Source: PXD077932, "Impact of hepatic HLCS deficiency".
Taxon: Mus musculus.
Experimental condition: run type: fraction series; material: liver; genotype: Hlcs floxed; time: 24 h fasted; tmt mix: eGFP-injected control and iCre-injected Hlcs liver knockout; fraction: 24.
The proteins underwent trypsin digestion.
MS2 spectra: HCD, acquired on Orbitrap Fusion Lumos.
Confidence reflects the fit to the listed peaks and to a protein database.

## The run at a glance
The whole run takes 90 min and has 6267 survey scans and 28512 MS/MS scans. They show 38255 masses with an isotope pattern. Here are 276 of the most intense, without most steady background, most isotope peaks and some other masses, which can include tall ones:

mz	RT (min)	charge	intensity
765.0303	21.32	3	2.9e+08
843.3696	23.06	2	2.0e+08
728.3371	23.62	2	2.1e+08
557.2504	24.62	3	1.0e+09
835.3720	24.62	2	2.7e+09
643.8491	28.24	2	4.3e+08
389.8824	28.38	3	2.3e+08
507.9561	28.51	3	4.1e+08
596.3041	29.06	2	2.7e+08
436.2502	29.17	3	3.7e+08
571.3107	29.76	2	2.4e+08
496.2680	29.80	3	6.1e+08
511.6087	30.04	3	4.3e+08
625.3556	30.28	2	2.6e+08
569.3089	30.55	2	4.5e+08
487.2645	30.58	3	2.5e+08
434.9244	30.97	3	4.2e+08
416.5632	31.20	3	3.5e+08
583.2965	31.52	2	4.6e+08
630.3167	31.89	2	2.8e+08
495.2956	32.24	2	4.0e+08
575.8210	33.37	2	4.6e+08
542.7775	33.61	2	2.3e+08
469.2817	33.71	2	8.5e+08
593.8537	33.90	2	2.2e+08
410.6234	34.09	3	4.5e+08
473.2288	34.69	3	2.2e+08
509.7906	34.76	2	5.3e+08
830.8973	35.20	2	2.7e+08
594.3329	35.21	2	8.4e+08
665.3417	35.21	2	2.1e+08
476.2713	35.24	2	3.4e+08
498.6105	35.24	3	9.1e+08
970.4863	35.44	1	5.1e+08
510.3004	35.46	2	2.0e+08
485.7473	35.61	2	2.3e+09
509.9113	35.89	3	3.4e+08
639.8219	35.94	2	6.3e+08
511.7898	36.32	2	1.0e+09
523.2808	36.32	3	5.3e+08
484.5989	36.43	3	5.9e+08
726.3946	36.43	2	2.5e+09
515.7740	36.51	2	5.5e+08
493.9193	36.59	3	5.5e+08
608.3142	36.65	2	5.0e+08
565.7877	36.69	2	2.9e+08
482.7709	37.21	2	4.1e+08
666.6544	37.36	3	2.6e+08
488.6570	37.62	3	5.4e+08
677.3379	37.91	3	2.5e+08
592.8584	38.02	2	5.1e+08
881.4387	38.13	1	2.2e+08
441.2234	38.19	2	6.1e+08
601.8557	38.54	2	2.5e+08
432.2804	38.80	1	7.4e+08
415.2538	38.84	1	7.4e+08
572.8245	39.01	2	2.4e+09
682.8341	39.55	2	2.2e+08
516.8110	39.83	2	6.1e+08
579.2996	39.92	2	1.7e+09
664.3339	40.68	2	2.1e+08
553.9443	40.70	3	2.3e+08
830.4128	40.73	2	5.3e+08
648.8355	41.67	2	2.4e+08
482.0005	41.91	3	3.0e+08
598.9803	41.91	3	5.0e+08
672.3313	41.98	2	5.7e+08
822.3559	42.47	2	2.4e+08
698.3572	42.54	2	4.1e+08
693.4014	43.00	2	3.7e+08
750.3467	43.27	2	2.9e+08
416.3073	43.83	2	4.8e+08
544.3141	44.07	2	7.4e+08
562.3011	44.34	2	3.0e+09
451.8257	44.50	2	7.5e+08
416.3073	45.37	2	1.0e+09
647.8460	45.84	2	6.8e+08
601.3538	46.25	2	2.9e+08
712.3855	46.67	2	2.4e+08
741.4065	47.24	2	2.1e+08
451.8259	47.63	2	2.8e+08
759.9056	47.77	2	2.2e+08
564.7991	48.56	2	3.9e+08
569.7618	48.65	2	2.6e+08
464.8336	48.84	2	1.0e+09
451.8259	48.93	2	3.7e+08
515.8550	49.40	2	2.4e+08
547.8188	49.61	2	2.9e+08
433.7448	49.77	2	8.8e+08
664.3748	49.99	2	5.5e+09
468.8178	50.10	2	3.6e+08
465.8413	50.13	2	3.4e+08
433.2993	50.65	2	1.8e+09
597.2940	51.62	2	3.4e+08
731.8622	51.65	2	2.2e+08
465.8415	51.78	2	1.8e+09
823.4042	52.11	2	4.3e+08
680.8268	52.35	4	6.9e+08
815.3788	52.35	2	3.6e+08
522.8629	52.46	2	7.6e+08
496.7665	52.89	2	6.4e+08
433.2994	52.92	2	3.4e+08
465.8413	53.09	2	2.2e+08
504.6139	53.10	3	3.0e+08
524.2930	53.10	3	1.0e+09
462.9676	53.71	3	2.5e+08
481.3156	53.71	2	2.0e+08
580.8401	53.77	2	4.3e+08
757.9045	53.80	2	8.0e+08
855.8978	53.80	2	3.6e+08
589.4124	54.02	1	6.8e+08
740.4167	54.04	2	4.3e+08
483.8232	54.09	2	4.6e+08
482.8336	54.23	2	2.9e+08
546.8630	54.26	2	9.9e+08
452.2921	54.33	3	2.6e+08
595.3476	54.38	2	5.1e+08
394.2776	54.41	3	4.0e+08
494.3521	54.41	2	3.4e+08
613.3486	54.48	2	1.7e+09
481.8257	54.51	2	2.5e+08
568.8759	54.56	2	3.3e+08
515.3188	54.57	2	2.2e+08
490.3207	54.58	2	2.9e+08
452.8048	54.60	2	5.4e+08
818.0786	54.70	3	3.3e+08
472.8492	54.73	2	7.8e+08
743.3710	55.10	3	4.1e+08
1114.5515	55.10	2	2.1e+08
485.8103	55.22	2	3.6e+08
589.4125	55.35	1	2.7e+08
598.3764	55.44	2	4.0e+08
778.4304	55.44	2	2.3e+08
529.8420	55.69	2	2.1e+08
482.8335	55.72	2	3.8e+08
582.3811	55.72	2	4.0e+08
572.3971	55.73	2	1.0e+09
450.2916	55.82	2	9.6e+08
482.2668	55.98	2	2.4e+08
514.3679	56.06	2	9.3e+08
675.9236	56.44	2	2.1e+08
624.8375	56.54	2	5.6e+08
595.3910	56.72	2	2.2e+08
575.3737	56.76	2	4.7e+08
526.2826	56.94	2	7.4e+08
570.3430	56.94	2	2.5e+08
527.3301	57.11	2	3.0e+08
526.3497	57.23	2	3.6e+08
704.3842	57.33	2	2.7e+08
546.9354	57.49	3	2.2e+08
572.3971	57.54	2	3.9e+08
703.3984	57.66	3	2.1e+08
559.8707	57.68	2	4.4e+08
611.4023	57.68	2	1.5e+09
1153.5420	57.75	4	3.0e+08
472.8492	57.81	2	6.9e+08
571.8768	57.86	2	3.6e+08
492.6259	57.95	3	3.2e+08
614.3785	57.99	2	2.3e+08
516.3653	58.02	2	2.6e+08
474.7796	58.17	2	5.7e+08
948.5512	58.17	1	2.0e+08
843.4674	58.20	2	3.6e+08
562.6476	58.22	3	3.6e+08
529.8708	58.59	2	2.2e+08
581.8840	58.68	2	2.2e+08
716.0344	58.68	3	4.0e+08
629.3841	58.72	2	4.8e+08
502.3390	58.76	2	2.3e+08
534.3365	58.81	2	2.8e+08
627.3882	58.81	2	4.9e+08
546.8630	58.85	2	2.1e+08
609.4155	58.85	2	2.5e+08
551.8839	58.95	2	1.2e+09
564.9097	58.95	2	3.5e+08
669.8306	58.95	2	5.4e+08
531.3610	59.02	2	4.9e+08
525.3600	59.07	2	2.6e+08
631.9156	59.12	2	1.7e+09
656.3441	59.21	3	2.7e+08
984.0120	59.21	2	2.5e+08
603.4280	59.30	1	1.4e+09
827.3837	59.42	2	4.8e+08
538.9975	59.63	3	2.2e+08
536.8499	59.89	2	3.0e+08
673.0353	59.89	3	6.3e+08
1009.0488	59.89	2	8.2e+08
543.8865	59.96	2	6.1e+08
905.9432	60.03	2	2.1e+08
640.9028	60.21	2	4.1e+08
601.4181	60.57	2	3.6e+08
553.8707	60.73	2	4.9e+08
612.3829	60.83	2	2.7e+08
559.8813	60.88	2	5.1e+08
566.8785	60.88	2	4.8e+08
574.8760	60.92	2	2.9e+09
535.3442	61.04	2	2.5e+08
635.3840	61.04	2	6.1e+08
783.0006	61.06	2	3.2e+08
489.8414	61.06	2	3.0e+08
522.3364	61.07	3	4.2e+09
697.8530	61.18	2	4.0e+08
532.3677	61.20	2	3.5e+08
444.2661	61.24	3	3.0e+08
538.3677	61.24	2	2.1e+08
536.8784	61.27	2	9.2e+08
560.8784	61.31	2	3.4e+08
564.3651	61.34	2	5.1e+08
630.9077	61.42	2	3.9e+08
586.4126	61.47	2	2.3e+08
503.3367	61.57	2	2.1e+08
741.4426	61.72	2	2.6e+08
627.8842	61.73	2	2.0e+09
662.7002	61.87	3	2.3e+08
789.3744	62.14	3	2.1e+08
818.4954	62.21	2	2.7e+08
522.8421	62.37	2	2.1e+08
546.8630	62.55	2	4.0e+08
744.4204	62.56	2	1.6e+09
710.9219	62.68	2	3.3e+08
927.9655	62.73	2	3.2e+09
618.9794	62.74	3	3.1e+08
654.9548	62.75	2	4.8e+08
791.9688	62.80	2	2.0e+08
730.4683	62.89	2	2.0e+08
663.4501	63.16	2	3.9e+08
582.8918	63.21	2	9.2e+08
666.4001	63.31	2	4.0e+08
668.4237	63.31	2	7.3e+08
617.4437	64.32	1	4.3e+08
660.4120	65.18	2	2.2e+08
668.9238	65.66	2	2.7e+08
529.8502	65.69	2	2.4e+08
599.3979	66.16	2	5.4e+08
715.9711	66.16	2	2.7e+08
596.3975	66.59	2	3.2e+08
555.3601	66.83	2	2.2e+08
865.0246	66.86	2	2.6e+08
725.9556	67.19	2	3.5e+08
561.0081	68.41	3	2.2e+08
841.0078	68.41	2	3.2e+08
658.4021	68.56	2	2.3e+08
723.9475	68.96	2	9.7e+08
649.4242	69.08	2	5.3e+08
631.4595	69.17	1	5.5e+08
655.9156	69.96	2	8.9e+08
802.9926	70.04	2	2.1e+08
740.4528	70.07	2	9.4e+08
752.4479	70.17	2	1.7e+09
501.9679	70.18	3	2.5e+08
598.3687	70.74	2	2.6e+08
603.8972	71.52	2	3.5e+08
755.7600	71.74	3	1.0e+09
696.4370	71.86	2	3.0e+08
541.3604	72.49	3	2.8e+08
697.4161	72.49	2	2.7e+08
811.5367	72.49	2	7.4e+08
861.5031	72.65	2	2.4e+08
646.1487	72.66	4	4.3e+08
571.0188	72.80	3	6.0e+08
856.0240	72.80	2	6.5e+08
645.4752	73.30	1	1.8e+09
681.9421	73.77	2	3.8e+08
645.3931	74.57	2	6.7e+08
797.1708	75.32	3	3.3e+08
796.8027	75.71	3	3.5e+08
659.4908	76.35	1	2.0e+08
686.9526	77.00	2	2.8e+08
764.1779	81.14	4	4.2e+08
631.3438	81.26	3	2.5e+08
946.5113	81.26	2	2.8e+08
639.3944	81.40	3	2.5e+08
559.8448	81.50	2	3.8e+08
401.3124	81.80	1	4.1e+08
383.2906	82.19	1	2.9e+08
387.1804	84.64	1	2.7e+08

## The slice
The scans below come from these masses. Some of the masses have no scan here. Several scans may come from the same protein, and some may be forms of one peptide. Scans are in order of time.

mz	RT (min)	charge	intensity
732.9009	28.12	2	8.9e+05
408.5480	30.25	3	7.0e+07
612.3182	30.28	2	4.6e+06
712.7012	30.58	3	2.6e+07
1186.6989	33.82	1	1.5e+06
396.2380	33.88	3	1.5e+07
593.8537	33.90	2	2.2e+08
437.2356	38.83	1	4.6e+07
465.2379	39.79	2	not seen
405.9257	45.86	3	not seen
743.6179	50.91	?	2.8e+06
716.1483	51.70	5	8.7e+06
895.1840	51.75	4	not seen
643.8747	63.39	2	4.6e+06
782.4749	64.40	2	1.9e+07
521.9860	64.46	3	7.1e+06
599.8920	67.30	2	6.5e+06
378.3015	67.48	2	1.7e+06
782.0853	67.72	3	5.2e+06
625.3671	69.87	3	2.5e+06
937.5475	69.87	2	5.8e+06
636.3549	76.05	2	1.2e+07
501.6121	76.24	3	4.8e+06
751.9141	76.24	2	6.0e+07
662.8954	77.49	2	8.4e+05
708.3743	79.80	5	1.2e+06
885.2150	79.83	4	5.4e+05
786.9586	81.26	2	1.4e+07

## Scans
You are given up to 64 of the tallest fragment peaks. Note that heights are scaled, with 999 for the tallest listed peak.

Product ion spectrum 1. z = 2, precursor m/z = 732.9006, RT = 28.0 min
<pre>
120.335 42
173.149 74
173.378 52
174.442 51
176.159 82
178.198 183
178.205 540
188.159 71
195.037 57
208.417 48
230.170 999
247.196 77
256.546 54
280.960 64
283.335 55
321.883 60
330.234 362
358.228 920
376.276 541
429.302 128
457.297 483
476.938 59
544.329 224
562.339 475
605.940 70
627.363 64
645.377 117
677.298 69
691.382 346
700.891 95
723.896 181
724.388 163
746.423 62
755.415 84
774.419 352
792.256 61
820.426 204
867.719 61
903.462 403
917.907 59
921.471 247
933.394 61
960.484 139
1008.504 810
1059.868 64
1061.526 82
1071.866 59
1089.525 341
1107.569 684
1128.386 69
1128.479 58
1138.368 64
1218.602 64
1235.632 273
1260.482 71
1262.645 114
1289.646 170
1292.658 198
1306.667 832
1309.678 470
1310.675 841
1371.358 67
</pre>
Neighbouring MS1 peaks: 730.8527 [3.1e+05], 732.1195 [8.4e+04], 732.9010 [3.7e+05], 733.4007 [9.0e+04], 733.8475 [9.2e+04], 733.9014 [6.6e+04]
Peak labels: y(1)+ = 376.276; y(3)+ = 562.339; y(4)+ = 691.382; y(5)+ = 820.426; y(6)+ = 921.471; y(7)+ = 1008.504; y(8)+ = 1107.569; b(1)+ = 358.228; b(2)+ = 457.297; b(3)+ = 544.329; b(4)+ = 645.377; b(5)+ = 774.419; b(6)+ = 903.462; b(7)+ = 960.484; b(8)+ = 1089.525; b(4)-H2O+ = 627.363; a(1)+ = 330.234; a(2)+ = 429.302; a(5)+ = 746.423; a(8)+ = 1061.526; parent-H2O++ = 723.896; parent-NH3++ = 724.388; tag ion = 230.170
Proposed peptides:
1) (tmt)-QVSTEEGEK(tmt): firm
From: Ras-related and estrogen-regulated growth inhibitor (Rerg, Q8R367)

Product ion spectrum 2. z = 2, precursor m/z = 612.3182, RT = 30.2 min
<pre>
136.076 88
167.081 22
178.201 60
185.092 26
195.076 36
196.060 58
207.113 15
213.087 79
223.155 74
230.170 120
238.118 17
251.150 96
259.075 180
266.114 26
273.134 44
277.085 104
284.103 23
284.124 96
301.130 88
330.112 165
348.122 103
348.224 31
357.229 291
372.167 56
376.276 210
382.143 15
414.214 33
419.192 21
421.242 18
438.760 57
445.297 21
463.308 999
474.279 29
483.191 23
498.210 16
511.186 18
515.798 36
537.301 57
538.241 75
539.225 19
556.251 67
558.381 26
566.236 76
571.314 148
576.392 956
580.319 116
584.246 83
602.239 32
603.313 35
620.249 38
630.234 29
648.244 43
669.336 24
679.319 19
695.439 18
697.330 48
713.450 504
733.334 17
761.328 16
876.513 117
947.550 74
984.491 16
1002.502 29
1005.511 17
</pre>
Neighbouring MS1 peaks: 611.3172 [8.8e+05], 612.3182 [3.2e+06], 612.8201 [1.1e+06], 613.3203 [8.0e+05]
Peak labels: y(1)+ = 376.276; y(2)+ = 463.308; y(3)+ = 576.392; y(4)+ = 713.450; y(4)++ = 357.229; y(5)+ = 876.513; y(5)++ = 438.760; y(6)+ = 947.550; y(6)++ = 474.279; b(2)+ = 277.085; b(3)+ = 348.122; b(4)+ = 511.186; b(5)+ = 648.244; b(6)+ = 761.328; y(2)-H2O+ = 445.297; y(3)-H2O+ = 558.381; y(4)-H2O+ = 695.439; y(4)-H2O++ = 348.224; b(2)-CH4SO+ = 213.087; b(2)-H2O+ = 259.075; b(3)-CH4SO+ = 284.124; b(3)-H2O+ = 330.112; b(5)-CH4SO+ = 584.246; b(5)-H2O+ = 630.234; b(6)-CH4SO+ = 697.330; b(6)-H2O++ = 372.167; a(4)+ = 483.191; a(5)+ = 620.249; a(6)+ = 733.334; parent-CH4SO++ = 580.319; parent-H2O++ = 603.313; HL-CO internal = 223.155; HL internal = 251.150; YH-CO internal = 273.134; YH internal = 301.130; M(ox)AY internal = 382.143; YHL internal = 414.214; imm. Y = 136.076; tag ion = 230.170
Proposed peptides:
1) EM(ox)AYHLSK(tmt): firm
From: 11-beta-hydroxysteroid dehydrogenase 1 (Hsd11b1, P50172)

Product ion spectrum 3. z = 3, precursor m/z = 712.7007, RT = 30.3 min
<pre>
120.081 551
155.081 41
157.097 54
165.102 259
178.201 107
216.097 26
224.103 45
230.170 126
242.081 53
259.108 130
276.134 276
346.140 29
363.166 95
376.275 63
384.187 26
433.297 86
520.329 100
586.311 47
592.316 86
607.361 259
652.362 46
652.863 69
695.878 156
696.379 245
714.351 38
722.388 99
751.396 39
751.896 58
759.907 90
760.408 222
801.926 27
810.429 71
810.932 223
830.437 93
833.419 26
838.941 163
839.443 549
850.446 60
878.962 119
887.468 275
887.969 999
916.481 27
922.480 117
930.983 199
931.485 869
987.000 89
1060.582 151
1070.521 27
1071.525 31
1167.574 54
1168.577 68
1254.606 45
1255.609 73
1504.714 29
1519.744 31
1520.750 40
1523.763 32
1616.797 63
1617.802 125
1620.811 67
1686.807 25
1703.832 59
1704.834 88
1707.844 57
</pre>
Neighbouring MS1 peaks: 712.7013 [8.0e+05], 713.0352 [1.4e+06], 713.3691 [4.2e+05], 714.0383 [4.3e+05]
Peak labels: y(1)+ = 376.275; y(2)+ = 433.297; y(3)+ = 520.329; y(4)+ = 607.361; y(5)+ = 722.388; y(6)+ = 850.446; y(8)+ = 1060.582; y(10)++ = 652.362; y(11)++ = 695.878; y(12)++ = 759.907; y(13)++ = 810.429; y(14)++ = 838.941; y(15)++ = 887.468; y(16)++ = 930.983; b(2)+ = 276.134; b(3)+ = 363.166; y(6)-NH3+ = 833.419; y(12)-NH3++ = 751.396; y(15)-NH3++ = 878.962; b(2)-NH3+ = 259.108; b(3)-NH3+ = 346.140; PG internal = 155.081; QS internal = 216.097; PGTQ internal = 384.187; imm. F = 120.081; tag ion = 230.170; y(10)++ 13C = 652.863; y(11)++ 13C = 696.379; y(12)-NH3++ 13C = 751.896
Proposed peptides:
1) FQSPGTQSSRPIQDSSGK(tmt): firm
From: Aldehyde dehydrogenase family 16 member A1 (Aldh16a1, Q571I9)

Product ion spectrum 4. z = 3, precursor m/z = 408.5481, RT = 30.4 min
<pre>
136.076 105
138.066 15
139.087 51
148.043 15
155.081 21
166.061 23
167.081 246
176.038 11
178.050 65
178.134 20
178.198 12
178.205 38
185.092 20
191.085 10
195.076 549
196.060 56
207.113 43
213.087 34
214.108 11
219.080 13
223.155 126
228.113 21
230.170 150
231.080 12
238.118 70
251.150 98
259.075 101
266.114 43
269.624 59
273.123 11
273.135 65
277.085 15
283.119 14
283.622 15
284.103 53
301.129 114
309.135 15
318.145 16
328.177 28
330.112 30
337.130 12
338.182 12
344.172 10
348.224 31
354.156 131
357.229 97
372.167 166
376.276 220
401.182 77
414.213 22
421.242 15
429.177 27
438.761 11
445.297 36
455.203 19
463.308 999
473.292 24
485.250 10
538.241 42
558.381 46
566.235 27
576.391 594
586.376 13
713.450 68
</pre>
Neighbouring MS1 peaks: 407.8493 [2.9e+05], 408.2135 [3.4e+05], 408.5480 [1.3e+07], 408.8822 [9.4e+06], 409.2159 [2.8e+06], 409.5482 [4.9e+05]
The same neutral mass as scan 2, at another charge and at about the same time. The peaks in common include scan 2's b(2)+, y(1)+, y(2)+, y(3)+, y(4)+, y(4)++ and y(5)++.
Peak labels: y(1)+ = 376.276; y(2)+ = 463.308; y(3)+ = 576.391; y(4)+ = 713.450; y(4)++ = 357.229; y(5)++ = 438.761; b(2)+ = 277.085; y(2)-H2O+ = 445.297; y(2)-H2O++ = 223.155; y(3)-H2O+ = 558.381; y(4)-H2O++ = 348.224; b(2)-CH4SO+ = 213.087; b(2)-H2O+ = 259.075; b(3)-H2O+ = 330.112; b(6)-H2O++ = 372.167; M(ox)A-CO internal = 191.085; M(ox)A internal = 219.080; HL internal = 251.150; YH-CO internal = 273.135; YH internal = 301.129; HLS internal = 338.182; YHL internal = 414.213; AYHL internal = 485.250; imm. Y = 136.076; tag ion = 230.170
Proposed peptides:
1) EM(ox)AYHLSK(tmt): firm
From: 11-beta-hydroxysteroid dehydrogenase 1 (Hsd11b1, P50172)

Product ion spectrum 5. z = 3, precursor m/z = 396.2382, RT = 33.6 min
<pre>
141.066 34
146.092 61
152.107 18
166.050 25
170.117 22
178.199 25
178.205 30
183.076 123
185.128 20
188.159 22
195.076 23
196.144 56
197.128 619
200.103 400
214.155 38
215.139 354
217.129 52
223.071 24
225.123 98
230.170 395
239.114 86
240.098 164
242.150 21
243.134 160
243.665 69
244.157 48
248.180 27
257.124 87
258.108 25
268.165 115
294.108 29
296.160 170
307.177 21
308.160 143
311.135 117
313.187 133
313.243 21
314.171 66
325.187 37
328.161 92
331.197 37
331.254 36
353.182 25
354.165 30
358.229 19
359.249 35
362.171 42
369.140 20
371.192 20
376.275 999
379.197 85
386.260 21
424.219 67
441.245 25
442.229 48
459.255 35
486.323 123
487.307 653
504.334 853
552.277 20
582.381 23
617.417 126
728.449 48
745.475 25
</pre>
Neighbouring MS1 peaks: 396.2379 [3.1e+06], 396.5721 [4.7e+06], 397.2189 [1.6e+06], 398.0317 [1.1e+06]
Peak labels: y(1)+ = 376.275; y(2)+ = 504.334; y(3)+ = 617.417; y(4)+ = 745.475; b(2)+ = 243.134; b(3)+ = 314.171; b(4)+ = 442.229; y(1)-NH3+ = 359.249; y(2)-H2O+ = 486.323; y(2)-NH3+ = 487.307; y(2)-NH3++ = 244.157; y(4)-NH3+ = 728.449; b(2)-H2O+ = 225.123; b(3)-H2O+ = 296.160; b(4)-H2O+ = 424.219; b(5)-H2O+ = 552.277; a(2)+ = 215.139; LA internal = 185.128; AQ internal = 200.103; QI-CO internal = 214.155; QI internal = 242.150; QQ internal = 257.124; LAQ internal = 313.187; AQQ internal = 328.161; LAQQ internal = 441.245; tag ion = 230.170
Proposed peptides:
1) ELAQQIQK(tmt): firm
From: Eukaryotic initiation factor 4A-I (Eif4a1, P60843) (or a close relative)

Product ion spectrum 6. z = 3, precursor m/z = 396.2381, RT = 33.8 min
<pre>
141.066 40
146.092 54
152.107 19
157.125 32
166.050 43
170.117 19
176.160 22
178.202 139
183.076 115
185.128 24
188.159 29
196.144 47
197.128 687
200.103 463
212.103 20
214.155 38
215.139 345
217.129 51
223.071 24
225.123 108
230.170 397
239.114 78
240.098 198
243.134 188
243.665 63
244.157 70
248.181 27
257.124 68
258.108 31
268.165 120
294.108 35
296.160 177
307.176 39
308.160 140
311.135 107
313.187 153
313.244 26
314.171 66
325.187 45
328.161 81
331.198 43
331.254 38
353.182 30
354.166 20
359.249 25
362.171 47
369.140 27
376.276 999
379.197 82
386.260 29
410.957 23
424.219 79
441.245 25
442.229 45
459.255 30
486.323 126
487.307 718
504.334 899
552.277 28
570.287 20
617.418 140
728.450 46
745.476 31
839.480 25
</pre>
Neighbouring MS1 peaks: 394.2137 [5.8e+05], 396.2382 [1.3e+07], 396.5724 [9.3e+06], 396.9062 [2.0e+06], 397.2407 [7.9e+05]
The same precursor as scan 5 and at about the same time. The peaks in common include that scan's b(2)+, b(3)+, b(4)+, y(1)+, y(2)+, y(3)+ and y(4)+.
Peak labels: y(1)+ = 376.276; y(2)+ = 504.334; y(3)+ = 617.418; y(4)+ = 745.476; b(2)+ = 243.134; b(3)+ = 314.171; b(4)+ = 442.229; b(5)+ = 570.287; y(1)-NH3+ = 359.249; y(2)-H2O+ = 486.323; y(2)-NH3+ = 487.307; y(2)-NH3++ = 244.157; y(4)-NH3+ = 728.450; b(2)-H2O+ = 225.123; b(3)-H2O+ = 296.160; b(4)-H2O+ = 424.219; b(5)-H2O+ = 552.277; a(2)+ = 215.139; LA internal = 185.128; AQ internal = 200.103; QQ internal = 257.124; LAQ internal = 313.187; AQQ internal = 328.161; LAQQ internal = 441.245; tag ion = 230.170
Proposed peptides:
1) ELAQQIQK(tmt): firm
From: Eukaryotic initiation factor 4A-I (Eif4a1, P60843) (or a close relative)

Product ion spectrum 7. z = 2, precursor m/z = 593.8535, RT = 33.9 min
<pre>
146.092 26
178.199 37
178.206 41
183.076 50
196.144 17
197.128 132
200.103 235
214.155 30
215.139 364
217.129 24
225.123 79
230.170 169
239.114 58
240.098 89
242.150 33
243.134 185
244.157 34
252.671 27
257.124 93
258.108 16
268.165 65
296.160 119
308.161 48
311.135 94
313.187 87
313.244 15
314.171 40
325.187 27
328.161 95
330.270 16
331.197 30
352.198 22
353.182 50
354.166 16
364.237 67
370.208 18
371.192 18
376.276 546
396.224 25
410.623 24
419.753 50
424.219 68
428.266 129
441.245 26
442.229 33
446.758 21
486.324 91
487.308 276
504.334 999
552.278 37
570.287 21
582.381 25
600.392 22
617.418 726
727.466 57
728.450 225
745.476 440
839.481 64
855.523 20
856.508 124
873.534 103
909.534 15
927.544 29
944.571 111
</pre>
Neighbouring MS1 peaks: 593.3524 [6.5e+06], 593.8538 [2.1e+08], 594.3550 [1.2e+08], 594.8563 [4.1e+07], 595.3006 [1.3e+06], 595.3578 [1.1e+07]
Same neutral mass as scan 6, in a different charge state and at about the same time. Recurring here: scan 6's b(2)+, b(3)+, b(4)+, b(5)+, y(1)+, y(2)+, y(3)+ and y(4)+.
Peak labels: y(1)+ = 376.276; y(2)+ = 504.334; y(3)+ = 617.418; y(4)+ = 745.476; y(5)+ = 873.534; y(6)+ = 944.571; b(2)+ = 243.134; b(3)+ = 314.171; b(4)+ = 442.229; b(5)+ = 570.287; y(2)-H2O+ = 486.324; y(2)-NH3+ = 487.308; y(3)-NH3+ = 600.392; y(4)-H2O+ = 727.466; y(4)-NH3+ = 728.450; y(5)-NH3+ = 856.508; y(6)-NH3+ = 927.544; b(2)-H2O+ = 225.123; b(3)-H2O+ = 296.160; b(4)-H2O+ = 424.219; b(5)-H2O+ = 552.278; a(2)+ = 215.139; AQ internal = 200.103; QI-CO internal = 214.155; QI internal = 242.150; QQ internal = 257.124; LAQ internal = 313.187; AQQ internal = 328.161; QQI internal = 370.208; LAQQ internal = 441.245; tag ion = 230.170
Proposed peptides:
1) ELAQQIQK(tmt): firm
From: Eukaryotic initiation factor 4A-I (Eif4a1, P60843) (or a close relative)

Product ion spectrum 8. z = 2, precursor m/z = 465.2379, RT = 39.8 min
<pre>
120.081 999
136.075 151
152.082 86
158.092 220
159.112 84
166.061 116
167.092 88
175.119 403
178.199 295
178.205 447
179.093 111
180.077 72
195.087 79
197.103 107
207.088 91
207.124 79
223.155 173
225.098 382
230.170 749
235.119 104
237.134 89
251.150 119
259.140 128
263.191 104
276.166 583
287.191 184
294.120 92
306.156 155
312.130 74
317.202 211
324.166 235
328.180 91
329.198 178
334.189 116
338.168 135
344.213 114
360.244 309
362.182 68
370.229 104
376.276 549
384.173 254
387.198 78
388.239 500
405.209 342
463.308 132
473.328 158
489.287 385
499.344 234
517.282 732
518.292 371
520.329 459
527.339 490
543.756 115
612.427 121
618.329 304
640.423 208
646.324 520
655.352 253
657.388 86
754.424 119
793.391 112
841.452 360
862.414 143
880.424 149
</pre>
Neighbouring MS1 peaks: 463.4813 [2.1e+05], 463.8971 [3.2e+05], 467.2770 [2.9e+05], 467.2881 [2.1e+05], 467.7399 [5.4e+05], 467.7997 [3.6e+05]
Peak labels: none
Proposed peptides: no peptide assigned

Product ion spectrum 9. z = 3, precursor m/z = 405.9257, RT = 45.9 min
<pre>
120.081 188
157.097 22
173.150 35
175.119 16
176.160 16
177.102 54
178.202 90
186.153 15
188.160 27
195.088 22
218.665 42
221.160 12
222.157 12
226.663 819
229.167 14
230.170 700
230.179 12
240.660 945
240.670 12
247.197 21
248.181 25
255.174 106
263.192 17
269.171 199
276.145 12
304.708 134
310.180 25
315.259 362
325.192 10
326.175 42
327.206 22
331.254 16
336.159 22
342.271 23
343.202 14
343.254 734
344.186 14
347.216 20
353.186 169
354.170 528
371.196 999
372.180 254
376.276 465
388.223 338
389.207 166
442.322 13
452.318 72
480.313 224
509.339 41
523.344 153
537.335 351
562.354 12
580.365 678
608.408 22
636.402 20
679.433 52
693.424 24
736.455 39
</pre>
Peak labels: y(1)+ = 376.276; y(2)+ = 523.344; y(3)+ = 580.365; y(4)+ = 679.433; y(5)+ = 736.455; b(1)+ = 343.254; b(2)+ = 480.313; b(2)++ = 240.660; b(3)+ = 537.335; b(3)++ = 269.171; b(4)+ = 636.402; b(5)+ = 693.424; b(5)++ = 347.216; y(3)-H2O+ = 562.354; a(1)+ = 315.259; a(2)+ = 452.318; a(3)+ = 509.339; a(4)+ = 608.408; GV internal = 157.097; HG internal = 195.088; imm. F = 120.081; tag ion = 230.170
Proposed peptides:
1) (tmt)-IHGVGFK(tmt): firm
From: Large ribosomal subunit protein eL31 (Rpl31, P62900)

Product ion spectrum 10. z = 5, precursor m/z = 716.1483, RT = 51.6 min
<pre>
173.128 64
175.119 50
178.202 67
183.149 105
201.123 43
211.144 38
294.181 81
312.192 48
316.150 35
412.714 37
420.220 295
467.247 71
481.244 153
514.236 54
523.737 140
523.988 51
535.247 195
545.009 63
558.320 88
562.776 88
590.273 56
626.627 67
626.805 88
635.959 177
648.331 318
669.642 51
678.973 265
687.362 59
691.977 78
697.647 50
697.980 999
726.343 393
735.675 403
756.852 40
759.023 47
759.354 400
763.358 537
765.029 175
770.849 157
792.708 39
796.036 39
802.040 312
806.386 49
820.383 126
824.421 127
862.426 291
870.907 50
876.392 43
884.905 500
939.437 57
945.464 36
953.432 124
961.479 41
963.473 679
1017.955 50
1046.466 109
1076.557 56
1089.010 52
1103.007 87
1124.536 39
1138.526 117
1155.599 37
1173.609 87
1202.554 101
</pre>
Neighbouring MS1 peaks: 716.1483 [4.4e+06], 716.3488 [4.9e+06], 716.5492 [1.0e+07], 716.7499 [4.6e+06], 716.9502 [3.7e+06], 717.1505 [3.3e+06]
Peak labels: y(1)+ = 175.119; y(4)+ = 420.220; y(5)+ = 535.247; y(6)+ = 648.331; y(7)+ = 763.358; y(8)+ = 862.426; y(9)+ = 963.473; y(10)+ = 1076.557; y(11)+ = 1173.609; b(3)+ = 558.320; b(4)+ = 687.362; b(5)+ = 824.421; b(5)++ = 412.714; b(6)+ = 961.479; b(6)++ = 481.244; b(7)+ = 1124.536; b(7)++ = 562.776; b(8)++ = 626.805; b(10)++ = 770.849; b(10)+++ = 514.236; b(11)++ = 820.383; b(12)++ = 884.905; b(12)+++ = 590.273; b(13)++ = 953.432; b(13)+++ = 635.959; b(14)++ = 1017.955; b(14)+++ = 678.973; b(15)++ = 1046.466; b(15)+++ = 697.980; b(16)++ = 1103.007; b(16)+++ = 735.675; b(17)++ = 1138.526; b(17)+++ = 759.354; b(18)++ = 1202.554; b(18)+++ = 802.040; y(9)-H2O+ = 945.464; y(11)-H2O+ = 1155.599; b(12)-NH3++ = 876.392; TV-CO internal = 173.128; PL-CO internal = 183.149; TV internal = 201.123; PL internal = 211.144; PLT-H2O internal = 294.181; PLT internal = 312.192; TVD internal = 316.150
Proposed peptides:
1) (tmt)-RGDEHHYQC(cam)QVEHEGLAQPLTVDLDSSAR: firm
From: IgG receptor FcRn large subunit p51 (Fcgrt, Q61559)

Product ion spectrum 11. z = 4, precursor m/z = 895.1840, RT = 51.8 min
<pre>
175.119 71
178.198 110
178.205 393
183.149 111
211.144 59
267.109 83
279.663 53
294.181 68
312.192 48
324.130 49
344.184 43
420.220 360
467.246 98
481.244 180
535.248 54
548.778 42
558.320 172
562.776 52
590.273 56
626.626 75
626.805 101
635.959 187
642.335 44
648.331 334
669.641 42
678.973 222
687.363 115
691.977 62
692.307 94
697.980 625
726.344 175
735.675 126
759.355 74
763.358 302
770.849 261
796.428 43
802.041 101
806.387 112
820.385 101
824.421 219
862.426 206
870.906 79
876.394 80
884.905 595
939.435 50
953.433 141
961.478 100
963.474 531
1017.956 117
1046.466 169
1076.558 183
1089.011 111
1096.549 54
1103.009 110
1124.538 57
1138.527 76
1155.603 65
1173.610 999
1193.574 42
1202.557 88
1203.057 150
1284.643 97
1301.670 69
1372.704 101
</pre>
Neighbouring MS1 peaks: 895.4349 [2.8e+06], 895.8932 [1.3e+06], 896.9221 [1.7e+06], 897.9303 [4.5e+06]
Peak labels: y(1)+ = 175.119; y(4)+ = 420.220; y(5)+ = 535.248; y(6)+ = 648.331; y(7)+ = 763.358; y(8)+ = 862.426; y(9)+ = 963.474; y(10)+ = 1076.558; y(11)+ = 1173.610; y(12)+ = 1301.670; y(13)+ = 1372.704; b(3)+ = 558.320; b(3)++ = 279.663; b(4)+ = 687.363; b(4)++ = 344.184; b(5)+ = 824.421; b(6)+ = 961.478; b(6)++ = 481.244; b(7)+ = 1124.538; b(7)++ = 562.776; b(8)++ = 626.805; b(10)++ = 770.849; b(11)++ = 820.385; b(12)++ = 884.905; b(12)+++ = 590.273; b(13)++ = 953.433; b(13)+++ = 635.959; b(14)++ = 1017.956; b(14)+++ = 678.973; b(15)++ = 1046.466; b(15)+++ = 697.980; b(16)++ = 1103.009; b(16)+++ = 735.675; b(17)++ = 1138.527; b(17)+++ = 759.355; b(18)++ = 1202.557; b(18)+++ = 802.041; y(11)-H2O+ = 1155.603; y(12)-NH3+ = 1284.643; y(12)-H2O++ = 642.335; b(12)-NH3++ = 876.394; a(5)+ = 796.428; a(7)+ = 1096.549; PL-CO internal = 183.149; PL internal = 211.144; EH internal = 267.109; PLT-H2O internal = 294.181; PLT internal = 312.192; HEG internal = 324.130; b(18)++ 13C = 1203.057
Proposed peptides:
1) (tmt)-RGDEHHYQC(cam)QVEHEGLAQPLTVDLDSSAR with an M+1 precursor: firm
From: IgG receptor FcRn large subunit p51 (Fcgrt, Q61559)

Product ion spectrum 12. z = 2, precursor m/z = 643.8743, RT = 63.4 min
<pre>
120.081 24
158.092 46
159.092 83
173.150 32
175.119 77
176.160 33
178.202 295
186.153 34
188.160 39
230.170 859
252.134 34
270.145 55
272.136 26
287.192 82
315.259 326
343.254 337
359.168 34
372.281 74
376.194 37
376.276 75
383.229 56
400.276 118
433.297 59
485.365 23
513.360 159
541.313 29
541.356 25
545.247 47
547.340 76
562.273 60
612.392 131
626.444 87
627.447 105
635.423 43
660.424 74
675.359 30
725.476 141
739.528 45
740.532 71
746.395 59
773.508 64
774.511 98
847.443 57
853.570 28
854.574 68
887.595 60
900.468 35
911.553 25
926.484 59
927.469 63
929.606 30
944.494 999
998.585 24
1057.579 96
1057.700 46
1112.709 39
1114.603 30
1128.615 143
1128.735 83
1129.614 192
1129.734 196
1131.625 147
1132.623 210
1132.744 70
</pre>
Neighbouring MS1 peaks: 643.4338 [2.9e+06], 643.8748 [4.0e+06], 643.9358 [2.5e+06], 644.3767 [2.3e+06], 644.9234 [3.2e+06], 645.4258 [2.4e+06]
Peak labels: y(1)+ = 175.119; y(4)+ = 376.194; y(5)+ = 562.273; y(6)+ = 675.359; y(7)+ = 746.395; y(8)+ = 847.443; y(9)+ = 944.494; b(1)+ = 343.254; b(3)+ = 541.356; b(4)+ = 612.392; b(5)+ = 725.476; b(6)+ = 911.553; b(7)+ = 998.585; y(1)-NH3+ = 158.092; y(3)-NH3+ = 272.136; y(4)-NH3+ = 359.168; y(5)-NH3+ = 545.247; y(9)-H2O+ = 926.484; y(9)-NH3+ = 927.469; a(1)+ = 315.259; a(3)+ = 513.360; PTA-H2O internal = 252.134; PTA internal = 270.145; PTAL internal = 383.229; imm. W = 159.092; tag ion = 230.170
Proposed peptides:
1) (tmt)-LPTALWSGGR: firm
From: Lysosomal acid lipase/cholesteryl ester hydrolase (Lipa, Q9Z0M5)

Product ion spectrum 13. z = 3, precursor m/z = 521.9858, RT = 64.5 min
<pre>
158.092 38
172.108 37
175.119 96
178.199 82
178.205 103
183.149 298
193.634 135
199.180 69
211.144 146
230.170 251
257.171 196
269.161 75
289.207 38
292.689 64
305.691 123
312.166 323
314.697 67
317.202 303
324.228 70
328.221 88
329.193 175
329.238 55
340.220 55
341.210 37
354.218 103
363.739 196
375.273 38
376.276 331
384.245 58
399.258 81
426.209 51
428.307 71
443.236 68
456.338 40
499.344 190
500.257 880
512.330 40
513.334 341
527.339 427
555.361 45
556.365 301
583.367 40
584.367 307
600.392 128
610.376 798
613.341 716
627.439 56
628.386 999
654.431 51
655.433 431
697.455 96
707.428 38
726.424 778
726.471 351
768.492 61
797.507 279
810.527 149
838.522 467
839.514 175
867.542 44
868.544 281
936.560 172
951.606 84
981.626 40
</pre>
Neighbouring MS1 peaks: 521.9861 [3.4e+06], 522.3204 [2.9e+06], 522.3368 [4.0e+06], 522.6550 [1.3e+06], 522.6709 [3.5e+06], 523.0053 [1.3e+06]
Peak labels: y(1)+ = 175.119; y(3)+ = 329.193; y(4)+ = 443.236; y(5)+ = 500.257; y(6)+ = 613.341; y(7)+ = 726.424; y(8)+ = 839.514; y(9)+ = 936.560; b(1)+ = 317.202; b(3)+ = 527.339; b(4)+ = 628.386; b(6)+ = 838.522; b(7)+ = 951.606; y(1)-NH3+ = 158.092; y(3)-NH3+ = 312.166; y(4)-NH3+ = 426.209; b(4)-H2O+ = 610.376; b(5)-H2O+ = 707.428; a(1)+ = 289.207; a(3)+ = 499.344; a(4)+ = 600.392; a(6)+ = 810.527; PL-CO internal = 183.149; PL internal = 211.144; PIL internal = 324.228; tag ion = 230.170
Proposed peptides:
1) (tmt)-SPLTPILLGNPGR: firm
From: 11-beta-hydroxysteroid dehydrogenase 1 (Hsd11b1, P50172)
Likely also present: (tmt)-VVAGVAAALAHK(tmt) (3+, m/z 522.34): y(1)+ = 376.276; b(2)+ = 428.307; y(2)+ = 513.334; b(4)+ = 556.365; b(5)+ = 655.433; y(4)+ = 697.455; b(6)+ = 726.471; y(5)+ = 768.492; b(7)+ = 797.507; b(8)+ = 868.544; b(9)+ = 981.626

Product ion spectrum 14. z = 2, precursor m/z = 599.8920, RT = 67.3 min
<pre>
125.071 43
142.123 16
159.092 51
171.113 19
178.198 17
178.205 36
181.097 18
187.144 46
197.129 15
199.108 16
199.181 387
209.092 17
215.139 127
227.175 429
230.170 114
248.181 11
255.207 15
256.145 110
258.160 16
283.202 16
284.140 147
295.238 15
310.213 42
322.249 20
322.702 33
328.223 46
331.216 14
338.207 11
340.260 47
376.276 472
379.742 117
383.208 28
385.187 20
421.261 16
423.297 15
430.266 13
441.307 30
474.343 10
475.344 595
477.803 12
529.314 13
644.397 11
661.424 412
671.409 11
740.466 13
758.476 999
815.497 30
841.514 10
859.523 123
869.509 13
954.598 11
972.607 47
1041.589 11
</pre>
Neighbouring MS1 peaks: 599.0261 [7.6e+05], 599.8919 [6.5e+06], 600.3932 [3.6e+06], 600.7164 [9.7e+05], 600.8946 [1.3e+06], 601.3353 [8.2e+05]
Peak labels: y(1)+ = 376.276; y(2)+ = 475.344; y(3)+ = 661.424; y(4)+ = 758.476; y(4)++ = 379.742; y(5)+ = 859.523; y(5)++ = 430.266; y(6)+ = 972.607; b(2)+ = 227.175; b(3)+ = 340.260; b(4)+ = 441.307; y(3)-NH3+ = 644.397; y(4)-H2O+ = 740.466; y(5)-H2O+ = 841.514; y(5)-H2O++ = 421.261; y(6)-H2O+ = 954.598; y(6)-H2O++ = 477.803; b(3)-H2O+ = 322.249; b(4)-H2O+ = 423.297; a(2)+ = 199.181; TP-CO internal = 171.113; TP-H2O internal = 181.097; LT-CO internal = 187.144; LT-H2O internal = 197.129; TP internal = 199.108; LT internal = 215.139; PW-CO internal = 256.145; PW internal = 284.140; LLT-H2O internal = 310.213; LLT internal = 328.223; PWV internal = 383.208; TPW internal = 385.187; imm. W = 159.092; tag ion = 230.170
Proposed peptides:
1) LLLTPWVK(tmt): firm
From: Eukaryotic translation initiation factor 3 subunit A (Eif3a, P23116)

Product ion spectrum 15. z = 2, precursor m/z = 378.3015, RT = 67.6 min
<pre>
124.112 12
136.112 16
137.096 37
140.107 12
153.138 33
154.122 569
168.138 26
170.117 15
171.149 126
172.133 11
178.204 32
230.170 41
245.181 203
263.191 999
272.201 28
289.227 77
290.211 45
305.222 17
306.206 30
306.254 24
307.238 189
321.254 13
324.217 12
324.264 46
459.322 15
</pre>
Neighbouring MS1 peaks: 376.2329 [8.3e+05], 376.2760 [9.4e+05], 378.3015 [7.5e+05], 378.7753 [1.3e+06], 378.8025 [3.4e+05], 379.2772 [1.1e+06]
Peak labels: none
Proposed peptides: no confident match

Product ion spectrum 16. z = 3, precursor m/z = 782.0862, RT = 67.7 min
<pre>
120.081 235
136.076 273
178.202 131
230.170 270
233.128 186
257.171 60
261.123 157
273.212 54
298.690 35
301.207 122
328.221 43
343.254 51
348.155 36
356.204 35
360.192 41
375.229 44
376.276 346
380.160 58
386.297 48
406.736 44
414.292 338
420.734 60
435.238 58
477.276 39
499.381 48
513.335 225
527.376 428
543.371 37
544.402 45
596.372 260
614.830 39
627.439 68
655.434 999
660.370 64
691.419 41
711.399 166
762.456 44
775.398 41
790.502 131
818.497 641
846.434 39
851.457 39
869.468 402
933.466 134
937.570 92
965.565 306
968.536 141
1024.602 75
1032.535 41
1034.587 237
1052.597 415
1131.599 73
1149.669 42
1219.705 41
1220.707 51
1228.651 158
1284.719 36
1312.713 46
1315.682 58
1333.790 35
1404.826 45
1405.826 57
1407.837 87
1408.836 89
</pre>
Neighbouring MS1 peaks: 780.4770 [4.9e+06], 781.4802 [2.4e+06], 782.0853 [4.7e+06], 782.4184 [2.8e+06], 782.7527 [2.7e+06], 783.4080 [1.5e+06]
Peak labels: y(1)+ = 376.276; y(2)+ = 513.335; y(2)++ = 257.171; y(3)+ = 660.370; y(4)+ = 775.398; y(5)+ = 846.434; y(6)+ = 933.466; y(7)+ = 1032.535; b(1)+ = 301.207; b(2)+ = 414.292; b(3)+ = 527.376; b(4)+ = 655.434; b(5)+ = 818.497; b(6)+ = 965.565; b(7)+ = 1052.597; b(9)+ = 1312.713; y(3)-CH4SO+ = 596.372; y(4)-CH4SO+ = 711.399; y(6)-CH4SO+ = 869.468; y(7)-CH4SO+ = 968.536; y(8)-CH4SO+ = 1131.599; y(9)-CH4SO+ = 1228.651; y(10)-CH4SO+ = 1315.682; b(7)-H2O+ = 1034.587; a(1)+ = 273.212; a(2)+ = 386.297; a(3)+ = 499.381; a(4)+ = 627.439; a(5)+ = 790.502; a(6)+ = 937.570; a(7)+ = 1024.602; a(9)+ = 1284.719; PY-CO internal = 233.128; PY internal = 261.123; SPY internal = 348.155; PYV internal = 360.192; imm. F = 120.081; imm. Y = 136.076; tag ion = 230.170
Proposed peptides:
1) (tmt)-ALIQYFSPYVSADM(ox)HK(tmt): firm
From: COP9 signalosome complex subunit 1 (Gps1, Q99LD4)

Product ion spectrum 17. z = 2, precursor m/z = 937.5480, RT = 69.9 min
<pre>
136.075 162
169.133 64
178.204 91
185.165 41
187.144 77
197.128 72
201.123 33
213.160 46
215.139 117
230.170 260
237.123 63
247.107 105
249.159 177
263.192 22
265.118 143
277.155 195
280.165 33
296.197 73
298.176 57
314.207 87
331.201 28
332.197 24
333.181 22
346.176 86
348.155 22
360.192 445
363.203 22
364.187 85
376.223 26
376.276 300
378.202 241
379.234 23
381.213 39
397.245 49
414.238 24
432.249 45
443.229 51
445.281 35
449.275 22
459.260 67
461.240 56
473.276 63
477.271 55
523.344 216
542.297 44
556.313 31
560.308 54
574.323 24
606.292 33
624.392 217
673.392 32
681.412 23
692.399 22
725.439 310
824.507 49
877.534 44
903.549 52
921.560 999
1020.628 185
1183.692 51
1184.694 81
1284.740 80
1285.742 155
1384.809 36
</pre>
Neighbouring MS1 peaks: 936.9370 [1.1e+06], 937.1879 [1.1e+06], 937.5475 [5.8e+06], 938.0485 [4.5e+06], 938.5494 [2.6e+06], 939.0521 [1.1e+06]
Peak labels: y(1)+ = 376.276; y(2)+ = 523.344; y(3)+ = 624.392; y(4)+ = 725.439; y(5)+ = 824.507; y(6)+ = 921.560; y(7)+ = 1020.628; y(8)+ = 1183.692; y(9)+ = 1284.740; b(2)+ = 277.155; b(3)+ = 378.202; y(6)-H2O+ = 903.549; b(3)-H2O+ = 360.192; b(4)-H2O+ = 473.276; b(6)-H2O+ = 673.392; a(2)+ = 249.159; VP-CO internal = 169.133; LV-CO internal = 185.165; TL-CO internal = 187.144; VP internal = 197.128; VT internal = 201.123; LV internal = 213.160; TL internal = 215.139; YT-CO internal = 237.123; YT-H2O internal = 247.107; YT internal = 265.118; PVT-H2O internal = 280.165; VPV internal = 296.197; PVT internal = 298.176; TLV internal = 314.207; VTY-H2O internal = 346.176; VTY internal = 364.187; VPVT internal = 397.245; YVPV internal = 459.260; TYVP internal = 461.240; YTLV internal = 477.271; imm. Y = 136.075; tag ion = 230.170
Proposed peptides:
1) LYTLVTYVPVTTFK(tmt): firm
From: Large ribosomal subunit protein eL31 (Rpl31, P62900)

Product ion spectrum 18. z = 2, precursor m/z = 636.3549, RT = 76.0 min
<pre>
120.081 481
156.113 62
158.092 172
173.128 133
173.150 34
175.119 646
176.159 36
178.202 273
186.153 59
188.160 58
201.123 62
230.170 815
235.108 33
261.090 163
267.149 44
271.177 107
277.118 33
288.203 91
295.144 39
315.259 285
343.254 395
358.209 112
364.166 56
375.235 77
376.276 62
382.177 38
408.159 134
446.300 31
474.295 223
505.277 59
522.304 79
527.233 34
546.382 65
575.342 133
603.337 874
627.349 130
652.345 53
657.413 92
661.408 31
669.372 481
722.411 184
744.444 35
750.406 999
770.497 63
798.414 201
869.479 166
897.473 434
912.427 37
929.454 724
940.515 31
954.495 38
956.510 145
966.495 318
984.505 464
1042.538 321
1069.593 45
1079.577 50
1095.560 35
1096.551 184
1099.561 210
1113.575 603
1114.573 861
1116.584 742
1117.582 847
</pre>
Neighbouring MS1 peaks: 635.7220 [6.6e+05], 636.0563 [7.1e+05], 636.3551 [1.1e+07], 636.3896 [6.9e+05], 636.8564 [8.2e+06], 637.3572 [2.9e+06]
Peak labels: y(1)+ = 175.119; y(2)+ = 288.203; y(3)+ = 375.235; y(4)+ = 522.304; y(5)+ = 669.372; y(6)+ = 798.414; y(7)+ = 929.454; b(1)+ = 343.254; b(2)+ = 474.295; b(3)+ = 603.337; b(4)+ = 750.406; b(5)+ = 897.473; b(6)+ = 984.505; y(1)-NH3+ = 158.092; y(2)-NH3+ = 271.177; y(3)-NH3+ = 358.209; y(4)-NH3+ = 505.277; y(5)-NH3+ = 652.345; y(7)-NH3+ = 912.427; b(6)-H2O+ = 966.495; b(7)-H2O+ = 1079.577; a(1)+ = 315.259; a(2)+ = 446.300; a(3)+ = 575.342; a(4)+ = 722.411; a(5)+ = 869.479; a(6)+ = 956.510; parent-H2O++ = 627.349; SL-CO internal = 173.128; SL internal = 201.123; FS internal = 235.108; ME internal = 261.090; FF-CO internal = 267.149; EF internal = 277.118; FF internal = 295.144; FFS-H2O internal = 364.166; FFS internal = 382.177; MEF internal = 408.159; imm. F = 120.081; tag ion = 230.170
Proposed peptides:
1) (tmt)-IMEFFSLR: firm
From: 11-beta-hydroxysteroid dehydrogenase 1 (Hsd11b1, P50172)

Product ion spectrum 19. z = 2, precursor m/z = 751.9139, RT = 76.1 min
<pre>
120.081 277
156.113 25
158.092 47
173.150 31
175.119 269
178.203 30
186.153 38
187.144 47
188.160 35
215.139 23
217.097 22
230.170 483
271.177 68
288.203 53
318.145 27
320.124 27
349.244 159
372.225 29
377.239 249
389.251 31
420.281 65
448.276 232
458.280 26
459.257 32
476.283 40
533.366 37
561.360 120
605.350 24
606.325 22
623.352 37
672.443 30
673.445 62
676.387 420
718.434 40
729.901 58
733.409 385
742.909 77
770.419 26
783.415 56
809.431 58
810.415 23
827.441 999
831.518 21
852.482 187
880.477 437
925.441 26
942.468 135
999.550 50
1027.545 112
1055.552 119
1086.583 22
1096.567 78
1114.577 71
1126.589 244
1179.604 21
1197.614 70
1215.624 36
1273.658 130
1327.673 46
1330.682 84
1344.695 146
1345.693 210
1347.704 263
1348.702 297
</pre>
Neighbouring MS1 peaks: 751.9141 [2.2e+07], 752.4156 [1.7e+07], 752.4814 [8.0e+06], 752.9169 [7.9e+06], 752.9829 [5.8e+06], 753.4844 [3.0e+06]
Peak labels: y(1)+ = 175.119; y(2)+ = 288.203; y(3)+ = 389.251; y(4)+ = 476.283; y(5)+ = 623.352; y(6)+ = 770.419; y(7)+ = 827.441; y(8)+ = 942.468; y(9)+ = 1055.552; y(10)+ = 1126.589; b(1)+ = 377.239; b(2)+ = 448.276; b(3)+ = 561.360; b(4)+ = 676.387; b(5)+ = 733.409; b(6)+ = 880.477; b(7)+ = 1027.545; b(8)+ = 1114.577; b(9)+ = 1215.624; y(1)-NH3+ = 158.092; y(2)-NH3+ = 271.177; y(3)-NH3+ = 372.225; y(4)-NH3+ = 459.257; y(5)-NH3+ = 606.325; y(7)-H2O+ = 809.431; y(7)-NH3+ = 810.415; y(8)-NH3+ = 925.441; b(8)-H2O+ = 1096.567; b(9)-H2O+ = 1197.614; a(1)+ = 349.244; a(2)+ = 420.281; a(3)+ = 533.366; a(6)+ = 852.482; a(7)+ = 999.550; a(8)+ = 1086.583; parent-H2O++ = 742.909; TI-CO internal = 187.144; TI internal = 215.139; DGF internal = 320.124; imm. F = 120.081; tag ion = 230.170
Proposed peptides:
1) (tmt)-FALDGFFSTIR: firm
From: 11-beta-hydroxysteroid dehydrogenase 1 (Hsd11b1, P50172)
Likely also present: (tmt)-LDFLIPLSK(tmt) (2+, m/z 752.48): b(2)+ = 458.280; b(3)+ = 605.350; y(4)+ = 673.445; b(4)+ = 718.434; b(5)+ = 831.518

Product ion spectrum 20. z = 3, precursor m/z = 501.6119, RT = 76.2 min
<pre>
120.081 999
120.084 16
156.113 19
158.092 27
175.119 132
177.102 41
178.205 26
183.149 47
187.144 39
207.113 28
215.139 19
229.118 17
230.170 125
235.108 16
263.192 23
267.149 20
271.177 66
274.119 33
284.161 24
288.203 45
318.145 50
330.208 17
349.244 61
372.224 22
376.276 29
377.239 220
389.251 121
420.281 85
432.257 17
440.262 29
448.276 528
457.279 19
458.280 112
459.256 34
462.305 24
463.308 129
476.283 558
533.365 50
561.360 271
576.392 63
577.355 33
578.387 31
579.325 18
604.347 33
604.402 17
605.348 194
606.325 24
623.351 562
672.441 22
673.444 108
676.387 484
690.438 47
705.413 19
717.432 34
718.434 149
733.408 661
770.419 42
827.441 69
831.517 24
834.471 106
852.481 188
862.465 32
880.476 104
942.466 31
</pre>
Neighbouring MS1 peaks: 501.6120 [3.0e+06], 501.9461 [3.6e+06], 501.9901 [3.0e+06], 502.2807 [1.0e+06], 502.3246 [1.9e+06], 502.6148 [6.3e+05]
Same neutral mass as scan 19, at another charge and at about the same time. Recurring here: that scan's y(1)+, y(2)+, y(3)+, y(4)+, y(5)+, y(6)+, y(7)+ and y(8)+.
Peak labels: y(1)+ = 175.119; y(2)+ = 288.203; y(3)+ = 389.251; y(4)+ = 476.283; y(5)+ = 623.351; y(6)+ = 770.419; y(7)+ = 827.441; y(8)+ = 942.466; b(1)+ = 377.239; b(2)+ = 448.276; b(3)+ = 561.360; b(4)+ = 676.387; b(5)+ = 733.408; b(6)+ = 880.476; y(1)-NH3+ = 158.092; y(2)-NH3+ = 271.177; y(3)-NH3+ = 372.224; y(4)-NH3+ = 459.256; y(5)-NH3+ = 606.325; b(6)-H2O+ = 862.465; a(1)+ = 349.244; a(2)+ = 420.281; a(3)+ = 533.365; a(5)+ = 705.413; a(6)+ = 852.481; TI-CO internal = 187.144; FS-CO internal = 207.113; TI internal = 215.139; LD internal = 229.118; FS internal = 235.108; imm. F = 120.081; tag ion = 230.170
Proposed peptides:
1) (tmt)-FALDGFFSTIR: firm
From: 11-beta-hydroxysteroid dehydrogenase 1 (Hsd11b1, P50172)
Likely also present: (tmt)-LDFLIPLSK(tmt) (3+, m/z 501.99): y(1)+ = 376.276; b(2)+ = 458.280; y(2)+ = 463.308; y(3)+ = 576.392; b(3)+ = 605.348; y(4)+ = 673.444; b(4)+ = 718.434; b(5)+ = 831.517

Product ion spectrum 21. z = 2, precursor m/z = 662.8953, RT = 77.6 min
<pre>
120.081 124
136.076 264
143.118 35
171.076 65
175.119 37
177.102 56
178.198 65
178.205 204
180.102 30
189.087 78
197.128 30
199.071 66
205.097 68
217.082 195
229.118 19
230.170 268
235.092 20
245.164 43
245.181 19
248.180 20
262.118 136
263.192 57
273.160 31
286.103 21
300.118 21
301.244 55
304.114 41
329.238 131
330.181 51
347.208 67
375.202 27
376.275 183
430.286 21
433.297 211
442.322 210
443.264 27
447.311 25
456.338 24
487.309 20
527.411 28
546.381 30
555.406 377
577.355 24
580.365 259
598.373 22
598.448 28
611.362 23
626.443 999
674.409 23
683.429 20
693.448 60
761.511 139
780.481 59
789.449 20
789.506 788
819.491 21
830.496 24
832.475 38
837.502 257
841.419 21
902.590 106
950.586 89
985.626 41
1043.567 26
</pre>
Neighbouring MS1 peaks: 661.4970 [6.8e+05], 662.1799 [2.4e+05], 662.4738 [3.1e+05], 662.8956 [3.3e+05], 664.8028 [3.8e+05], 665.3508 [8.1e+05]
Peak labels: y(1)+ = 376.275; y(2)+ = 433.297; y(3)+ = 580.365; y(4)+ = 693.448; y(5)+ = 780.481; y(6)+ = 837.502; y(7)+ = 950.586; b(2)+ = 205.097; b(3)+ = 262.118; b(4)+ = 375.202; y(6)-H2O+ = 819.491; a(2)+ = 177.102; a(4)+ = 347.208; imm. F = 120.081; tag ion = 230.170
Proposed peptides:
1) GFGLLGSIFGK(tmt): firm
From: Vitamin K epoxide reductase complex subunit 1-like protein 1 (Vkorc1l1, Q6TEK5)

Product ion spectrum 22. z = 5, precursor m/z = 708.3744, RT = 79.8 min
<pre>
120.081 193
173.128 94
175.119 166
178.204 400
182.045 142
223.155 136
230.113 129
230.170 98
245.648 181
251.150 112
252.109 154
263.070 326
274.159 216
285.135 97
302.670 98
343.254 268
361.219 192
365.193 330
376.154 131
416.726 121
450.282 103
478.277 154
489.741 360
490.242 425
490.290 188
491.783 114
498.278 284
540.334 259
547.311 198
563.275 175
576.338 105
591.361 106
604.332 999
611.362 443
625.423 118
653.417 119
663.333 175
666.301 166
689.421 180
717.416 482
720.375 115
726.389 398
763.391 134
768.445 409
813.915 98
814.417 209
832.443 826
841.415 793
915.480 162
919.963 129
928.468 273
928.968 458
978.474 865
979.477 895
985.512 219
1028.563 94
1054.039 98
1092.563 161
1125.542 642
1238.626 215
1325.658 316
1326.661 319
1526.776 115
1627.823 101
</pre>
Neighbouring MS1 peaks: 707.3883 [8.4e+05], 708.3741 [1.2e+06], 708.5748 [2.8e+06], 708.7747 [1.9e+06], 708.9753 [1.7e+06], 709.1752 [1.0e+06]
Peak labels: y(1)+ = 175.119; y(3)+ = 361.219; y(4)+ = 498.278; y(5)+ = 611.362; y(6)+ = 726.389; y(7)+ = 841.415; y(8)+ = 978.474; y(8)++ = 489.741; y(9)+ = 1125.542; y(9)++ = 563.275; y(10)+ = 1238.626; y(11)+ = 1325.658; y(11)++ = 663.333; y(13)++ = 763.391; y(14)++ = 813.915; y(16)++ = 928.468; b(1)+ = 343.254; b(2)+ = 490.290; b(3)+ = 547.311; b(4)+ = 604.332; b(5)+ = 717.416; b(6)+ = 832.443; b(7)+ = 979.477; b(8)+ = 1092.563; y(16)-NH3++ = 919.963; b(4)-CH4SO+ = 540.334; b(5)-CH4SO+ = 653.417; b(6)-CH4SO+ = 768.445; b(7)-CH4SO+ = 915.480; b(8)-CH4SO+ = 1028.563; a(4)+ = 576.338; a(5)+ = 689.421; HI-CO internal = 223.155; TQ internal = 230.113; HI internal = 251.150; NH internal = 252.109; DM(ox) internal = 263.070; FH internal = 285.135; LNH internal = 365.193; LDM(ox) internal = 376.154; ILNH internal = 478.277; imm. F = 120.081; tag ion = 230.170; y(8)++ 13C = 490.242; y(16)++ 13C = 928.968; y(11)+ 13C = 1326.661
Proposed peptides:
1) (tmt)-LM(ox)GGLDM(ox)LILNHITQTSLSLFHDDIHSVR: firm
From: 11-beta-hydroxysteroid dehydrogenase 1 (Hsd11b1, P50172)

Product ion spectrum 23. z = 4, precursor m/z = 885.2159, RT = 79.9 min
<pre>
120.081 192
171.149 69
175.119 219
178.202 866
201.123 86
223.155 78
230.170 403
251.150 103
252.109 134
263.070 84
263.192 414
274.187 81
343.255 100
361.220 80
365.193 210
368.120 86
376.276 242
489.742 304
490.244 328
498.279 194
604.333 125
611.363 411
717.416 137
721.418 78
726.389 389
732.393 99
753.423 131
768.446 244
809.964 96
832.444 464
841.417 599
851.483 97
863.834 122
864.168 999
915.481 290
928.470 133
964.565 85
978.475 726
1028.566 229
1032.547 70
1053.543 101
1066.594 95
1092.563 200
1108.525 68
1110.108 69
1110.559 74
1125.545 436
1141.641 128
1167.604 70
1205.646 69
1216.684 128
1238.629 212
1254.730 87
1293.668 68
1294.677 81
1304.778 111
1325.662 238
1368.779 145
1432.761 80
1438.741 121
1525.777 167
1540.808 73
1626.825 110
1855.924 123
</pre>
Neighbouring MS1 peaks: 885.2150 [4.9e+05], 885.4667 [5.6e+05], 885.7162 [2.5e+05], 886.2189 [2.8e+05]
Same neutral mass as scan 22, at another charge and at about the same time. Recurring here: that scan's y(6)+, y(7)+, y(8)+, y(8)++, y(9)+, y(10)+, y(11)+ and y(16)++.
Peak labels: y(1)+ = 175.119; y(2)+ = 274.187; y(3)+ = 361.220; y(4)+ = 498.279; y(5)+ = 611.363; y(6)+ = 726.389; y(7)+ = 841.417; y(8)+ = 978.475; y(8)++ = 489.742; y(9)+ = 1125.545; y(10)+ = 1238.629; y(11)+ = 1325.662; y(12)+ = 1438.741; y(13)+ = 1525.777; y(14)+ = 1626.825; y(16)+ = 1855.924; y(16)++ = 928.470; y(18)++ = 1053.543; y(19)++ = 1110.559; b(1)+ = 343.255; b(4)+ = 604.333; b(5)+ = 717.416; b(6)+ = 832.444; b(8)+ = 1092.563; b(9)+ = 1205.646; y(9)-NH3+ = 1108.525; b(6)-CH4SO+ = 768.446; b(7)-CH4SO+ = 915.481; b(8)-CH4SO+ = 1028.566; b(9)-CH4SO+ = 1141.641; b(10)-CH4SO+ = 1254.730; b(11)-CH4SO+ = 1368.779; SL internal = 201.123; HI-CO internal = 223.155; HI internal = 251.150; NH internal = 252.109; DM(ox) internal = 263.070; LNH internal = 365.193; HDD internal = 368.120; imm. F = 120.081; tag ion = 230.170; y(8)++ 13C = 490.244
Proposed peptides:
1) (tmt)-LM(ox)GGLDM(ox)LILNHITQTSLSLFHDDIHSVR: firm
From: 11-beta-hydroxysteroid dehydrogenase 1 (Hsd11b1, P50172)

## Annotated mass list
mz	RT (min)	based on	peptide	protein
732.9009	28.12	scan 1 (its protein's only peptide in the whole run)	(tmt)-QVSTEEGEK(tmt)	Rerg (rests on one peptide)
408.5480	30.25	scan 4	EM(ox)AYHLSK(tmt)	Hsd11b1
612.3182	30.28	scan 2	EM(ox)AYHLSK(tmt)	Hsd11b1
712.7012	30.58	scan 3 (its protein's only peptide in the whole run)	FQSPGTQSSRPIQDSSGK(tmt)	Aldh16a1 (rests on one peptide)
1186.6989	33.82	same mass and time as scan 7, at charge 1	ELAQQIQK(tmt)	Eif4a1 (or a close relative)
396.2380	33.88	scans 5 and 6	ELAQQIQK(tmt)	Eif4a1 (or a close relative)
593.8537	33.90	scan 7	ELAQQIQK(tmt)	Eif4a1 (or a close relative)
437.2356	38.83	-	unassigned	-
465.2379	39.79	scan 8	unassigned	-
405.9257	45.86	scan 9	(tmt)-IHGVGFK(tmt)	Rpl31
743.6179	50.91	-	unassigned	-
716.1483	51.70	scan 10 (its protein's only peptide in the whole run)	(tmt)-RGDEHHYQC(cam)QVEHEGLAQPLTVDLDSSAR	Fcgrt (rests on one peptide)
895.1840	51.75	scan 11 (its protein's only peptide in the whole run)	(tmt)-RGDEHHYQC(cam)QVEHEGLAQPLTVDLDSSAR with an M+1 precursor	Fcgrt (rests on one peptide)
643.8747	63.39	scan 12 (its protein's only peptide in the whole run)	(tmt)-LPTALWSGGR	Lipa (rests on one peptide)
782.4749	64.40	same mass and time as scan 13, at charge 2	(tmt)-SPLTPILLGNPGR	Hsd11b1
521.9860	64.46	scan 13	(tmt)-SPLTPILLGNPGR	Hsd11b1
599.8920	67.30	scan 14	LLLTPWVK(tmt)	Eif3a
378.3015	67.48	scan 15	unassigned	-
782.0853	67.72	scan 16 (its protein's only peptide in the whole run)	(tmt)-ALIQYFSPYVSADM(ox)HK(tmt)	Gps1 (rests on one peptide)
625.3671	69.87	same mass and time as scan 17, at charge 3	LYTLVTYVPVTTFK(tmt)	Rpl31
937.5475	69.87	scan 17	LYTLVTYVPVTTFK(tmt)	Rpl31
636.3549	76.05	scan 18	(tmt)-IMEFFSLR	Hsd11b1
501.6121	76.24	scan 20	(tmt)-FALDGFFSTIR	Hsd11b1
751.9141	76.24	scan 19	(tmt)-FALDGFFSTIR	Hsd11b1
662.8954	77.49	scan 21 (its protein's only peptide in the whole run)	GFGLLGSIFGK(tmt)	Vkorc1l1 (rests on one peptide)
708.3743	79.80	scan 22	(tmt)-LM(ox)GGLDM(ox)LILNHITQTSLSLFHDDIHSVR	Hsd11b1
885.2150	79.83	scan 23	(tmt)-LM(ox)GGLDM(ox)LILNHITQTSLSLFHDDIHSVR	Hsd11b1
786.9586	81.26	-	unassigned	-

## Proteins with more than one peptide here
- Scans 2, 4, 13, 18, 19, 20, 22 and 23: 5 peptides of 11-beta-hydroxysteroid dehydrogenase 1 (Hsd11b1, P50172). These scans cover residues 49-56, 109-137, 188-198, 261-273 and 275-282 of its 292 residues.
- Scans 9 and 17: 2 peptides of Large ribosomal subunit protein eL31 (Rpl31, P62900). These scans cover residues 33-39 and 102-115 of its 125 residues.